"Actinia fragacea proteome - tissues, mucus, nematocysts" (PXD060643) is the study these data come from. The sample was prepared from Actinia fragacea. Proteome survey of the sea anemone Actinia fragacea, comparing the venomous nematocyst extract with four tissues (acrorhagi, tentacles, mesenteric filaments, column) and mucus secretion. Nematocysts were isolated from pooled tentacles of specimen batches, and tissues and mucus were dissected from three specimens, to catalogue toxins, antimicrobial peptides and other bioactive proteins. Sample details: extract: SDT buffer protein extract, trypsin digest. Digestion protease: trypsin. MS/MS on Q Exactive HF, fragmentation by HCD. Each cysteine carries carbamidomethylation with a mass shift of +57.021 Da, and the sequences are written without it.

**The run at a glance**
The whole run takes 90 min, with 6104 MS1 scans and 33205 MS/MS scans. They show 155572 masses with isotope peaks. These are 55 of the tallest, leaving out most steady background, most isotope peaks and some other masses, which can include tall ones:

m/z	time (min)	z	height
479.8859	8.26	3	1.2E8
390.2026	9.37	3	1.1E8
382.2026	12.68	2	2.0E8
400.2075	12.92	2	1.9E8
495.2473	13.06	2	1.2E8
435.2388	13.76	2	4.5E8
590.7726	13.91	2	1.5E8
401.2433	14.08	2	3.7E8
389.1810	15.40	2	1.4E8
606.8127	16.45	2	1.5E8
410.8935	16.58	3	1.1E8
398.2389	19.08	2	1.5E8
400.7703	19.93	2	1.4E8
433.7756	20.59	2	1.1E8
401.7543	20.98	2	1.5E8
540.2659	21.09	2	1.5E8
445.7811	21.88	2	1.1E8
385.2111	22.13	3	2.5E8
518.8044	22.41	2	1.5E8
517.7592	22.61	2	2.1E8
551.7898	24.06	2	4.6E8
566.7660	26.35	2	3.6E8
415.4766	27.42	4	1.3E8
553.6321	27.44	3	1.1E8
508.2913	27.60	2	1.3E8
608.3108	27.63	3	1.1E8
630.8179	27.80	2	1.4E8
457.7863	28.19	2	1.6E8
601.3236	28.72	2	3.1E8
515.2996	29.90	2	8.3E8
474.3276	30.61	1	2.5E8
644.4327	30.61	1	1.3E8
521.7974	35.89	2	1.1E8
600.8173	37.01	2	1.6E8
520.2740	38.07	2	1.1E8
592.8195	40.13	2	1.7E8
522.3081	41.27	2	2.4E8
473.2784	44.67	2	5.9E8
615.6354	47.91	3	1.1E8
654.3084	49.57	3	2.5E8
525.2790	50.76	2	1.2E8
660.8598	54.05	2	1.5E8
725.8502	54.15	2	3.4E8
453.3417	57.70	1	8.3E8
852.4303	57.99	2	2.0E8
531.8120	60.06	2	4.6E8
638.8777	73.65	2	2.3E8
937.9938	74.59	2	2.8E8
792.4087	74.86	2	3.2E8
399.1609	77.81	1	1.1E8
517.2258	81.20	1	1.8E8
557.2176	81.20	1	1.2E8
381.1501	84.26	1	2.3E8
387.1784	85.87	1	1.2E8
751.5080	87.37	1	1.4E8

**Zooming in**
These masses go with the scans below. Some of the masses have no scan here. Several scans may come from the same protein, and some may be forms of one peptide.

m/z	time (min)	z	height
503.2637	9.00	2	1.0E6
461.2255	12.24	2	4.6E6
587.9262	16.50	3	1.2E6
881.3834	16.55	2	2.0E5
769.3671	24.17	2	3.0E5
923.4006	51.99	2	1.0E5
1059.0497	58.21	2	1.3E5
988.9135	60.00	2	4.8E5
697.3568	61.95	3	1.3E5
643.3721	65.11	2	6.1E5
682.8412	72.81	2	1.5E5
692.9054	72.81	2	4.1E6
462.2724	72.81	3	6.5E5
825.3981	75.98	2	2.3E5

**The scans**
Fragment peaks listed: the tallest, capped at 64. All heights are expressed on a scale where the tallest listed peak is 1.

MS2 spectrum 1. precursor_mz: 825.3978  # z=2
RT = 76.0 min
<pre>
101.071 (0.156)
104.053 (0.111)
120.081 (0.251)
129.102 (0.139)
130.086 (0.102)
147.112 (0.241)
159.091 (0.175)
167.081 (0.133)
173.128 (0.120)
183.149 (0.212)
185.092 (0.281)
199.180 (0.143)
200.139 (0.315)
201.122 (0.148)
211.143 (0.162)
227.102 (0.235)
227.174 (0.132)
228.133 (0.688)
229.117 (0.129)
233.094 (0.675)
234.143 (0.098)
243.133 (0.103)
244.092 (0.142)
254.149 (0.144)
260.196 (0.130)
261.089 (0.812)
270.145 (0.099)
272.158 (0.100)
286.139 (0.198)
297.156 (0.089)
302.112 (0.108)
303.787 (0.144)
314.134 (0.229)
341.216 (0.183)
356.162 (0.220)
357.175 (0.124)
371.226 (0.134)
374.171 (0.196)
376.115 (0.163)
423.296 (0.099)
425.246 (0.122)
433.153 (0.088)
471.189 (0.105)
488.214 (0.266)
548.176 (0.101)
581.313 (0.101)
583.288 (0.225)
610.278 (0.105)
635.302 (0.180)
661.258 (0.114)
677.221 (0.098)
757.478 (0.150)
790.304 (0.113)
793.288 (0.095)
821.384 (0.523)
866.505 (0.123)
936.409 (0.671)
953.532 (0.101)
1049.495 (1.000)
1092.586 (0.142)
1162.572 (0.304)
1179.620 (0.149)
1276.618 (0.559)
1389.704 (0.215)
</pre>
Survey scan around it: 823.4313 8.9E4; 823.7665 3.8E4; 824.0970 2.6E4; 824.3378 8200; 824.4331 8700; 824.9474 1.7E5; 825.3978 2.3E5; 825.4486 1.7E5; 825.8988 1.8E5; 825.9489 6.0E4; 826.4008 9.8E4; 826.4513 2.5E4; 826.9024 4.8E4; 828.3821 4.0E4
Possible identities:
  EMINIIDWMDEIK - 0.99
Assigned peaks:
ion	m/z
immonium M	104.053
y1-H2O	129.102
y1-NH3	130.086
y1	147.112
immonium W	159.091
internal II-CO	199.180
internal IN-CO	200.139
internal ID-CO	201.122
internal II	227.174
internal IN	228.133
internal ID	229.117
a2	233.094
internal EI	243.133
y2	260.196
b2	261.089
internal DW	302.112
internal INI	341.216
b3-H2O	356.162
y3-H2O	371.226
b3	374.171
internal MDE	376.115
internal DWM	433.153
b4-NH3	471.189
b4	488.214
internal DWMD	548.176
b5-H2O	583.288
y5	635.302
y6	821.384
y7	936.409
y8	1049.495
y9	1162.572
y10	1276.618
y11	1389.704

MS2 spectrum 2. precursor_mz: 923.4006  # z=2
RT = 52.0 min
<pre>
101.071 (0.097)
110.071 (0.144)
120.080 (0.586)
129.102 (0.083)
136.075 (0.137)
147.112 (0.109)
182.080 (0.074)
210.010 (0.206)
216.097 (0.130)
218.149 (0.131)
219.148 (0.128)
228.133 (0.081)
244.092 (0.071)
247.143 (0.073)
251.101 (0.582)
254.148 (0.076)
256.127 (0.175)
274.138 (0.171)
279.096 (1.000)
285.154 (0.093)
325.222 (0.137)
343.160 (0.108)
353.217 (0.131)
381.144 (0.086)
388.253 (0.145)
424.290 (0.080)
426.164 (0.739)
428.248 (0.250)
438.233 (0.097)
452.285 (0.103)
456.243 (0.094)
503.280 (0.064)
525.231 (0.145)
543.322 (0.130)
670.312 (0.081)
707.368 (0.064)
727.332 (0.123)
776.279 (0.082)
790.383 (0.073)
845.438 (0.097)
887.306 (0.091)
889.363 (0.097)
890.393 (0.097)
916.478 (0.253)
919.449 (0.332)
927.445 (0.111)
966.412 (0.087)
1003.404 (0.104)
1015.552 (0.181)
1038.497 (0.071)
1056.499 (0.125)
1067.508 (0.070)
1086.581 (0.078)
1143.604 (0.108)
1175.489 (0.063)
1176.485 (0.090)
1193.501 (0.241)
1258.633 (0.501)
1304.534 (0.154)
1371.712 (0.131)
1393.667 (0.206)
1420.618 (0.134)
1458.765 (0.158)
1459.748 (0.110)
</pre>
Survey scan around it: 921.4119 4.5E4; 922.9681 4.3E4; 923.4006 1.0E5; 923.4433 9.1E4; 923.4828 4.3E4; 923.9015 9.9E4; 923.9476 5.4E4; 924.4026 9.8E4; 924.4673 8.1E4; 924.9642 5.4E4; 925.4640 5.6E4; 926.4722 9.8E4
Possible identities:
  DYFVQSTDYGHDLNTA - 0.90
Assigned peaks:
ion	m/z
immonium Q	101.071
immonium H	110.071
immonium F	120.080
immonium Y	136.075
internal QS	216.097
internal FV-CO	219.148
internal VQ	228.133
internal FV	247.143
a2	251.101
b2	279.096
internal DLN	343.160
b3	426.164
b4	525.231
y6	670.312
y7	727.332
y8	890.393
y11-H2O	1175.489
b10	1176.485
y11	1193.501
y12-NH3	1304.534
y13	1420.618

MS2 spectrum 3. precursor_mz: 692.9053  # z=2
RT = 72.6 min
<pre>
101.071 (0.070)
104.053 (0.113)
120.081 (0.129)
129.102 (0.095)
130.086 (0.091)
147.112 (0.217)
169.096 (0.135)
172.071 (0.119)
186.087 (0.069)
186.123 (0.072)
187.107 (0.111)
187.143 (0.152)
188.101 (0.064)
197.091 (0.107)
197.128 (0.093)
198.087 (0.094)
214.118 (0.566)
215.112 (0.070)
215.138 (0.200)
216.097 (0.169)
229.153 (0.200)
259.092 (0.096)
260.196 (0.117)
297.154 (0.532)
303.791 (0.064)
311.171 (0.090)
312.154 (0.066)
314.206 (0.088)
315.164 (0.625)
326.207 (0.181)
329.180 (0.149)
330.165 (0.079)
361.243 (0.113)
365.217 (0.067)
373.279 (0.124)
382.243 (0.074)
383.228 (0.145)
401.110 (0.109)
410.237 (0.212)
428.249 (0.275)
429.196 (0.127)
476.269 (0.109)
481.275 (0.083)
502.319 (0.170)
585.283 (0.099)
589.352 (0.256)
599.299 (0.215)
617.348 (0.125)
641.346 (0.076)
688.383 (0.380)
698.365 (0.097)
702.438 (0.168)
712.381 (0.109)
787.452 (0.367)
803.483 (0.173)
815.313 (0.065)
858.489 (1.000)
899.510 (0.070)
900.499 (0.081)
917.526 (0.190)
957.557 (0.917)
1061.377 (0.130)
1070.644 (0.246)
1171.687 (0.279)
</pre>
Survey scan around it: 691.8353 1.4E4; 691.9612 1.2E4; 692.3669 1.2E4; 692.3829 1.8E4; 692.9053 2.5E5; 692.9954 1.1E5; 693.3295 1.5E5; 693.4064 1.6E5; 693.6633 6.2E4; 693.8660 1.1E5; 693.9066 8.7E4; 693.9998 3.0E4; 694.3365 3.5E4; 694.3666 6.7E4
Possible identities:
  VNTLVAVADELIK - 0.99
Assigned peaks:
ion	m/z
y1-H2O	129.102
y1-NH3	130.086
y1	147.112
a2	186.123
internal TL-CO	187.143
internal NT-CO	188.101
b2-NH3	197.091
internal TL-H2O	197.128
internal NT-H2O	198.087
b2	214.118
internal TL	215.138
internal NT	216.097
y2	260.196
b3-H2O	297.154
internal NTL-H2O	311.171
internal TLV	314.206
b3	315.164
internal NTL	329.180
y3	373.279
b4-H2O	410.237
b4	428.249
internal ADEL	429.196
y4	502.319
y5	617.348
y6	688.383
y7	787.452
y8	858.489
y9	957.557
y10	1070.644
y11	1171.687

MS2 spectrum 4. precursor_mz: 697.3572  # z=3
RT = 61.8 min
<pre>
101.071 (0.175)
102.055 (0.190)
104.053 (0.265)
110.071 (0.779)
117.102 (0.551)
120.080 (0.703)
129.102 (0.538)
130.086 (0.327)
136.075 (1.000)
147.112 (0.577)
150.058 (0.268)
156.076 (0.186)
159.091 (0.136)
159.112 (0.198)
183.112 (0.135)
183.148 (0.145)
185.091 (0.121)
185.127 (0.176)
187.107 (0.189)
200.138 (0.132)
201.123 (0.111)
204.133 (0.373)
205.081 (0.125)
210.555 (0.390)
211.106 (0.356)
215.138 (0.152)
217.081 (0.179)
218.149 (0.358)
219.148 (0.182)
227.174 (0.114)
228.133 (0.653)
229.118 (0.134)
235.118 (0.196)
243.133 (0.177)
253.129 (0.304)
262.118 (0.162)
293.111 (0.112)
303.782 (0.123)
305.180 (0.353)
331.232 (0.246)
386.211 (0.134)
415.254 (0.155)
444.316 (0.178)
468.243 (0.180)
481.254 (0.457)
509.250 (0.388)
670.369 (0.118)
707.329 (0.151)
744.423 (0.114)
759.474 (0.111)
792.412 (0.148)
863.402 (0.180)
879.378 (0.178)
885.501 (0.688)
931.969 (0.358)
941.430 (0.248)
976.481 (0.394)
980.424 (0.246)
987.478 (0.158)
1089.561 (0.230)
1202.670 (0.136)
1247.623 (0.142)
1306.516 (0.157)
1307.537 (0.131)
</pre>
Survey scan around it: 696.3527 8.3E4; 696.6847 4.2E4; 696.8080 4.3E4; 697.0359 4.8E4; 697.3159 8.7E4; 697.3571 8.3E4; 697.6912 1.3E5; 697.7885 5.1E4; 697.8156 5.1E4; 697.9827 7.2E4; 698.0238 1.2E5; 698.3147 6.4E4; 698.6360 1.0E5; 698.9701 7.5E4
Possible identities:
  VQSTDYGHDLNTAMILLAK - 0.90
Assigned peaks:
ion	m/z
immonium Q	101.071
immonium M	104.053
immonium H	110.071
y1-H2O	129.102
y1-NH3	130.086
immonium Y	136.075
y1	147.112
a2	200.138
y2-NH3	201.123
b2-NH3	211.106
y2	218.149
b2	228.133
y3	331.232
y4	444.316
y12²⁺	670.369
y7	759.474
y17²⁺	931.969
y18-NH3²⁺	987.478
y11	1202.670

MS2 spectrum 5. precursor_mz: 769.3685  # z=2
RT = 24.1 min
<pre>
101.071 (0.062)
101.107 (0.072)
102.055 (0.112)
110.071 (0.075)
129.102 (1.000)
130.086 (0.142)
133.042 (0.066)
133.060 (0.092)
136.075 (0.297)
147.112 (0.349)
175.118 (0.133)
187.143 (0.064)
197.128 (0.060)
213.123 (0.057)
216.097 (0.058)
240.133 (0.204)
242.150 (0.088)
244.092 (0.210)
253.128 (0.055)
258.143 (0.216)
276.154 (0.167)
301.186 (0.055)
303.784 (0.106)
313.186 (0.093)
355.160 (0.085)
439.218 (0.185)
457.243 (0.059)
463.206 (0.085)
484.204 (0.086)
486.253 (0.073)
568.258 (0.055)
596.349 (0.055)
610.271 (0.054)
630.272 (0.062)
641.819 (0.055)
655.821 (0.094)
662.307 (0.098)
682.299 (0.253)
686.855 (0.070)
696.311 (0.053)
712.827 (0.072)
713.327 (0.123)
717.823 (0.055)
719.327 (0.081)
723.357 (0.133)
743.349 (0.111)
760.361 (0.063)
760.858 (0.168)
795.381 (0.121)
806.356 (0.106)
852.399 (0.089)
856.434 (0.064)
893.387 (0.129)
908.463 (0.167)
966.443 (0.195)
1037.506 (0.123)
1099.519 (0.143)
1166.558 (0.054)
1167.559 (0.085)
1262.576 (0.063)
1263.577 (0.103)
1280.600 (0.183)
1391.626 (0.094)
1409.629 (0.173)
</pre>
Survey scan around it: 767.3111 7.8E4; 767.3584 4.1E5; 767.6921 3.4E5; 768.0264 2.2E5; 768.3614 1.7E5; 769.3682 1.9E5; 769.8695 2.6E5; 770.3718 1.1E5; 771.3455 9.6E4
Possible identities:
  KENEELINEYEK - 0.99
Assigned peaks:
ion	m/z
a1	101.107
immonium E	102.055
y1-H2O	129.102
y1-NH3	130.086
immonium Y	136.075
y1	147.112
internal EN-CO	216.097
b2-H2O	240.133
internal EN	244.092
b2	258.143
y2	276.154
b3-NH3	355.160
y3	439.218
b4-NH3	484.204
y4	568.258
b5	630.272
y5	682.299
b11²⁺	696.311
b6	743.349
parent-H2O²⁺	760.361
parent-NH3²⁺	760.858
y6	795.381
b7	856.434
y7	908.463
y8	1037.506
b9	1099.519
y9	1166.558
b10	1262.576
y10-NH3	1263.577
y10	1280.600
b11	1391.626
y11	1409.629

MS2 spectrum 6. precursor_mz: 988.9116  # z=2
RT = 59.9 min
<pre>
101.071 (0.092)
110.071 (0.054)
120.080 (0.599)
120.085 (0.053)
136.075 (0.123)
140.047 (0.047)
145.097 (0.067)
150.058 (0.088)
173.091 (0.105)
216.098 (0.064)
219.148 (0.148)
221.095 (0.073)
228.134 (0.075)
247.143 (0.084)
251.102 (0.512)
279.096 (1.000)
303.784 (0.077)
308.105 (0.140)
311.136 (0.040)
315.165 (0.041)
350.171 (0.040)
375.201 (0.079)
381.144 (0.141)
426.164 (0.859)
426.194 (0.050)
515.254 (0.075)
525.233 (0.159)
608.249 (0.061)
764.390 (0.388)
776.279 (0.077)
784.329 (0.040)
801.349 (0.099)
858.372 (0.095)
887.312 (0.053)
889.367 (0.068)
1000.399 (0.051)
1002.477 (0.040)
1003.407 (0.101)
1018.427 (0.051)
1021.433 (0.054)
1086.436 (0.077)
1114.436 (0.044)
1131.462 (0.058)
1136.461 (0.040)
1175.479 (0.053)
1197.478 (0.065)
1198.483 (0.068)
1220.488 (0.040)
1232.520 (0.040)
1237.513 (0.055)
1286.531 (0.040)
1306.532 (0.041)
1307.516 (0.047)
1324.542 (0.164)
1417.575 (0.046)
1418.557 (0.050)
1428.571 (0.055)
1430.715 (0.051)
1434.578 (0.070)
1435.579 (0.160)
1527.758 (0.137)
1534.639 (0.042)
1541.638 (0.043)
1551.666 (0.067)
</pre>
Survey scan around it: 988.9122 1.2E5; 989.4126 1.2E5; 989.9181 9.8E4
Against scan 2, this peptide measures about 131.02 Da heavier. The peaks in common include scan 2's b2, b3 and b4. Moved by the same mass: scan 2's y6 to 801.349 (y7 here), y7 to 858.372 (y8 here), y8 to 1021.433 (y9 here), y11 to 1324.542 (y12 here), y13 to 1551.666 (y14 here).
Possible identities:
  DYFVQSTDYGHDLNTAM - 0.90
Assigned peaks:
ion	m/z
immonium Q	101.071
immonium H	110.071
immonium F	120.080
immonium Y	136.075
internal TA-CO	145.097
y1	150.058
internal TA	173.091
internal QS	216.098
internal FV-CO	219.148
y2	221.095
internal VQ	228.134
internal FV	247.143
a2	251.102
b2	279.096
internal YF	311.136
internal VQS	315.165
internal FVQ	375.201
b3	426.164
b4	525.233
y7-NH3	784.329
y7	801.349
y8	858.372
y9	1021.433
y10	1136.461
y11-NH3	1220.488
y11	1237.513
y12-H2O	1306.532
y12-NH3	1307.516
y12	1324.542
b12	1428.571
y13-H2O	1434.578
y13-NH3	1435.579
y14-NH3	1534.639
b13	1541.638
y14	1551.666

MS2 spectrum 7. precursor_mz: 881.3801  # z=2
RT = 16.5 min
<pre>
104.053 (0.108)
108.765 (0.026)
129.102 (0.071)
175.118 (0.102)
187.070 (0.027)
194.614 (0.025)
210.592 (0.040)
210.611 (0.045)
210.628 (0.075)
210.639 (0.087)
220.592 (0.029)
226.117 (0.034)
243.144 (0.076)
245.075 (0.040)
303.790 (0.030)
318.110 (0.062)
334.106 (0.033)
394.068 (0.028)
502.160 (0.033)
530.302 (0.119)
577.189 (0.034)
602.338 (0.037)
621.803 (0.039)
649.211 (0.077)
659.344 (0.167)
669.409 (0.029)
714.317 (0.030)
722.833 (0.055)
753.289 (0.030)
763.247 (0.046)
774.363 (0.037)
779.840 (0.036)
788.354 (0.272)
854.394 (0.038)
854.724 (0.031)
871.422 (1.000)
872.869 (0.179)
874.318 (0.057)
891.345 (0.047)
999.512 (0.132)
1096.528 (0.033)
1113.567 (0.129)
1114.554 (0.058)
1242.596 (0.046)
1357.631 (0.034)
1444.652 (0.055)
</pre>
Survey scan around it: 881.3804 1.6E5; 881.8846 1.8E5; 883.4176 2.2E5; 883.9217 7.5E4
Possible identities:
  ADMSDENKPDENQIR - 0.90
Assigned peaks:
ion	m/z
immonium M	104.053
y1	175.118
b2	187.070
internal NK	243.144
internal DE	245.075
b3	318.110
internal DMS	334.106
b5-H2O	502.160
y4	530.302
y10²⁺	621.803
b6	649.211
y5	659.344
y12-NH3²⁺	714.317
y12²⁺	722.833
b7	763.247
y6	774.363
y13-NH3²⁺	779.840
y13²⁺	788.354
y7-NH3	854.394
y7	871.422
parent-NH3²⁺	872.869
b8-NH3	874.318
b8	891.345
y8	999.512
y9-NH3	1096.528
y9	1113.567
y10	1242.596
y11	1357.631
y12	1444.652

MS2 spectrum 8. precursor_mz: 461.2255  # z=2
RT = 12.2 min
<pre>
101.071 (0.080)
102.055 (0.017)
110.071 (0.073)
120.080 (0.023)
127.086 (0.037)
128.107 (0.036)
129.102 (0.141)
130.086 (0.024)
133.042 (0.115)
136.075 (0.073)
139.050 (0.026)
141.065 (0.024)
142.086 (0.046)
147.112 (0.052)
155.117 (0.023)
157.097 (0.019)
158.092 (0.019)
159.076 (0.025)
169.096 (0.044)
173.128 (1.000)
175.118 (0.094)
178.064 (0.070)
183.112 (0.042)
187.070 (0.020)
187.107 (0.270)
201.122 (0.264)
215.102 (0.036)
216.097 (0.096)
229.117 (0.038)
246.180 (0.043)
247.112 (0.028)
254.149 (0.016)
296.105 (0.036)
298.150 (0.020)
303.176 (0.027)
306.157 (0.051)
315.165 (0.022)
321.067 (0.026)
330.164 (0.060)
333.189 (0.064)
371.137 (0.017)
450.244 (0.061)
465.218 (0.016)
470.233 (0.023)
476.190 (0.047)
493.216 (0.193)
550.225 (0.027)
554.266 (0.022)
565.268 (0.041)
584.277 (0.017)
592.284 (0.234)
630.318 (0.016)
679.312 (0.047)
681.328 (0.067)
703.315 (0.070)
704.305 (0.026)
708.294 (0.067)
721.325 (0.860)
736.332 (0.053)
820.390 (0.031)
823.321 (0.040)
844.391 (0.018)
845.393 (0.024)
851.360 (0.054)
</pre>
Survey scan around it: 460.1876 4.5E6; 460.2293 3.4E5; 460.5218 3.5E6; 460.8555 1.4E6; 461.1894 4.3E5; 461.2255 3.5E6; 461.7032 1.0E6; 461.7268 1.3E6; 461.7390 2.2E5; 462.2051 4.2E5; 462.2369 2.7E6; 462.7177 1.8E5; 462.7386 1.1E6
Possible identities:
  TVEVCGTR - 0.99
Assigned peaks:
ion	m/z
immonium E	102.055
immonium C(cam)	133.042
internal GT-H2O	141.065
y1-NH3	158.092
internal GT	159.076
a2	173.128
y1	175.118
b2-H2O	183.112
b2	201.122
internal VE	229.117
y4²⁺	247.112
b3	330.164
y3	333.189
y4-NH3	476.190
y4	493.216
y5	592.284
y6-H2O	703.315
y6-NH3	704.305
y6	721.325
y7	820.390

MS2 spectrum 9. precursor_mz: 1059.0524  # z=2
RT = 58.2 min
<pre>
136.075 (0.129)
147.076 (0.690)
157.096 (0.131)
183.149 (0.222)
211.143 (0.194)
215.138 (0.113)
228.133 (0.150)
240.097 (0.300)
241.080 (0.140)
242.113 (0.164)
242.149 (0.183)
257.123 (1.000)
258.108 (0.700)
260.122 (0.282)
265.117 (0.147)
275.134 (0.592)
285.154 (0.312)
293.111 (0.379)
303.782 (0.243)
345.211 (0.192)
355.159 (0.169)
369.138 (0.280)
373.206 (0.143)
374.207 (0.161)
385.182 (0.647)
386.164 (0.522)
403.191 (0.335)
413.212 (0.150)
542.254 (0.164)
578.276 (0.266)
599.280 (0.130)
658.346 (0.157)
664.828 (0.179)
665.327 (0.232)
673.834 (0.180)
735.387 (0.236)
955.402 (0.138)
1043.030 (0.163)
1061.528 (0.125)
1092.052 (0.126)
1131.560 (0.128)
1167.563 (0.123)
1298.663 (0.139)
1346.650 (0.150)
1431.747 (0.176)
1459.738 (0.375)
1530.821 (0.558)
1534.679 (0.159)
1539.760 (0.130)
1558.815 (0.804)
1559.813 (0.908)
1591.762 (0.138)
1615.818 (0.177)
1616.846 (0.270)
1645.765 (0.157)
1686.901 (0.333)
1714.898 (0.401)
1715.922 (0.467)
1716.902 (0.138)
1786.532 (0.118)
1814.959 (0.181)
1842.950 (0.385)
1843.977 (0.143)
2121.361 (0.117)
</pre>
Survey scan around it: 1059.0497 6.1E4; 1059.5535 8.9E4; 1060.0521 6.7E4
Possible identities:
  IQTLADRDFANTLVGVQQQ - 0.99
Assigned peaks:
ion	m/z
y1	147.076
b2	242.149
y2-H2O	257.123
y2-NH3	258.108
y2	275.134
internal GVQ	285.154
y3-H2O	385.182
y3-NH3	386.164
y3	403.191
internal GVQQ	413.212
y5-NH3	542.254
y6	658.346
b12-H2O²⁺	664.828
b12-NH3²⁺	665.327
b12²⁺	673.834
b10	1131.560
b12	1346.650
a13	1431.747
b13	1459.738
a14	1530.821
b14	1558.815
b14+i	1559.813
b15	1615.818
a16	1686.901
b16	1714.898
a17	1814.959
b17	1842.950

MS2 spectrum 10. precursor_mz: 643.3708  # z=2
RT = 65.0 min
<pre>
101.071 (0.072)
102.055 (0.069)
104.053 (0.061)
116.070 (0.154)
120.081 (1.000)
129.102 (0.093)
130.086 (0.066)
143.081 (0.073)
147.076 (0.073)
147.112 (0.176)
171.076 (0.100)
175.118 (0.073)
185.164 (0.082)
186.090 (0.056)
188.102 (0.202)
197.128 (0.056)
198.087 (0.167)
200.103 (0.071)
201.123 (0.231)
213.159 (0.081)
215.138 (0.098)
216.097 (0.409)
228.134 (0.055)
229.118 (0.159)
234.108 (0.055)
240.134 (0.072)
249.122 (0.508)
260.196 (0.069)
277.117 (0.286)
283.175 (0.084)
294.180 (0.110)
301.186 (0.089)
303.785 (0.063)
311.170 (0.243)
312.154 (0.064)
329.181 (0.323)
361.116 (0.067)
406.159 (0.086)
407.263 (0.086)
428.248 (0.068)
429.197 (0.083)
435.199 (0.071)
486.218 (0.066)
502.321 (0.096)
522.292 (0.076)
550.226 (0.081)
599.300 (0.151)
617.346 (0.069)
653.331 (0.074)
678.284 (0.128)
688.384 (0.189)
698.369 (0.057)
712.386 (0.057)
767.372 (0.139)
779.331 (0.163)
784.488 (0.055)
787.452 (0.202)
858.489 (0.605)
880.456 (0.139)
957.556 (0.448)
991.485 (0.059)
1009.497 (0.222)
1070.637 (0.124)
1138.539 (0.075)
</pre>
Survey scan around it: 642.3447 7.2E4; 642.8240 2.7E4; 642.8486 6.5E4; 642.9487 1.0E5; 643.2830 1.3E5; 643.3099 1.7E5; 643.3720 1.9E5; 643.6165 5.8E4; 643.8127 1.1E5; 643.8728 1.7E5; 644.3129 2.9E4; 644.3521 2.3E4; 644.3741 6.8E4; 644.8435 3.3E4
Compared with scan 3, the neutral mass is about 99.07 Da lighter. Recurring here: that scan's y2, y4, y5, y6, y7, y8, y9 and y10. Shifted by that mass: that scan's b3 to 216.097 (b2 here), b4 to 329.181 (b3 here).
Possible identities:
  NTLVAVADELIK - 0.99
Assigned peaks:
ion	m/z
immonium E	102.055
y1-H2O	129.102
y1-NH3	130.086
y1	147.112
a2	188.102
b2-H2O	198.087
b2	216.097
y2	260.196
a3	301.186
b3-H2O	311.170
b3-NH3	312.154
b3	329.181
b4	428.248
internal ADEL	429.197
y4	502.321
y5	617.346
y6	688.384
y7	787.452
y8	858.489
y9	957.556
y10	1070.637

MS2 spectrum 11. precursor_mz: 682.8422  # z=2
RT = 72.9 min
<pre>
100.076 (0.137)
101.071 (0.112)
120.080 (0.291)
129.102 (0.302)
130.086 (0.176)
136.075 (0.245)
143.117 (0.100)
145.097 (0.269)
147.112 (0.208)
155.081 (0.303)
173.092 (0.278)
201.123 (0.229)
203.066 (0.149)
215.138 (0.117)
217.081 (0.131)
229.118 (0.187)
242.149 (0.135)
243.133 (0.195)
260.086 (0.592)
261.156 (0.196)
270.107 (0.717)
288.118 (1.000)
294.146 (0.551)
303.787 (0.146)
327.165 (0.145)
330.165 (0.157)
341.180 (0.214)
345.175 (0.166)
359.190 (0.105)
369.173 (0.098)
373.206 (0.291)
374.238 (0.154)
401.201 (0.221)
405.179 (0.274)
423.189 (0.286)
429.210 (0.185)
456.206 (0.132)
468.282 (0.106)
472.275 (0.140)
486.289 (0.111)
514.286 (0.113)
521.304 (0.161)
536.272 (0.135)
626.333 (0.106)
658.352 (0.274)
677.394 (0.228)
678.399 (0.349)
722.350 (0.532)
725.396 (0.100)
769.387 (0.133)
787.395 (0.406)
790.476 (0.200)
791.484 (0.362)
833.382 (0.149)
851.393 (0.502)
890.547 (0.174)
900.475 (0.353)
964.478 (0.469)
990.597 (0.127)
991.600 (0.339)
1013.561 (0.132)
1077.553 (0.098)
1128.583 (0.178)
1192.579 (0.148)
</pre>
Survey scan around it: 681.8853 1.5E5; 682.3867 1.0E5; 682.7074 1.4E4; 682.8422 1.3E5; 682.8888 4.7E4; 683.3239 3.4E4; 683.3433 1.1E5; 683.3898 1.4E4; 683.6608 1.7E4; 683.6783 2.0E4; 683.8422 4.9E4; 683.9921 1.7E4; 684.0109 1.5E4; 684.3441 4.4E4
Possible identities:
  ATDLLEWIEM[Oxidation]K - 0.99
Assigned peaks:
ion	m/z
y1-H2O	129.102
y1-NH3	130.086
a2	145.097
y1	147.112
b2-H2O	155.081
b2	173.092
internal DL-CO	201.123
internal LE-CO	215.138
internal TD	217.081
internal DL	229.118
internal LE	243.133
b3-H2O	270.107
b3	288.118
y2	294.146
internal TDL	330.165
y3-CH4SO	359.190
a4	373.206
b4	401.201
y3-H2O	405.179
y3	423.189
internal LEW	429.210
y4-CH4SO	472.275
a5	486.289
b5	514.286
y4	536.272
y5-CH4SO	658.352
y5	722.350
y6-CH4SO	787.395
y6-H2O	833.382
y6	851.393
y7-CH4SO	900.475
y7	964.478
y8-CH4SO	1013.561
y8	1077.553
y9-CH4SO	1128.583
y9	1192.579

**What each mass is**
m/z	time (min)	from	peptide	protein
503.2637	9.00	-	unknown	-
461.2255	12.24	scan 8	TVEVCGTR	Spectrin beta chain (A0A6P8HCV3)
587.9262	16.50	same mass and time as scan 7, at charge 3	ADMSDENKPDENQIR	Spectrin beta chain (A0A6P8HCV3)
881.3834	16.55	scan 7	ADMSDENKPDENQIR	Spectrin beta chain (A0A6P8HCV3)
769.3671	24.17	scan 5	KENEELINEYEK	Spectrin beta chain (A0A6P8HCV3)
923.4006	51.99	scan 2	DYFVQSTDYGHDLNTA	Spectrin beta chain (A0A6P8HCV3)
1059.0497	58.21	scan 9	IQTLADRDFANTLVGVQQQ	Spectrin beta chain (A0A6P8HCV3)
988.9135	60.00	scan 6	DYFVQSTDYGHDLNTAM	Spectrin beta chain (A0A6P8HCV3)
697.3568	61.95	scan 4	VQSTDYGHDLNTAMILLAK	Spectrin beta chain (A0A6P8HCV3)
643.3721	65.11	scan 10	NTLVAVADELIK	Spectrin beta chain (A0A6P8HCV3)
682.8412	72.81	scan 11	ATDLLEWIEM[Oxidation]K	Spectrin beta chain (A0A6P8HCV3)
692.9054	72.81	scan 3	VNTLVAVADELIK	Spectrin beta chain (A0A6P8HCV3)
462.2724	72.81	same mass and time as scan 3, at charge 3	VNTLVAVADELIK	Spectrin beta chain (A0A6P8HCV3)
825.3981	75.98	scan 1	EMINIIDWMDEIK	Spectrin beta chain (A0A6P8HCV3)

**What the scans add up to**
- Scans 1, 2, 3, 4, 5, 6, 7, 8, 9, 10 and 11: 11 peptides of Spectrin beta chain (LOC116290061, A0A6P8HCV3, Actinia tenebrosa). These scans cover residues 319-326, 335-346, 348-377, 515-527, 573-585, 634-648 and 696-717 of its 2363 residues.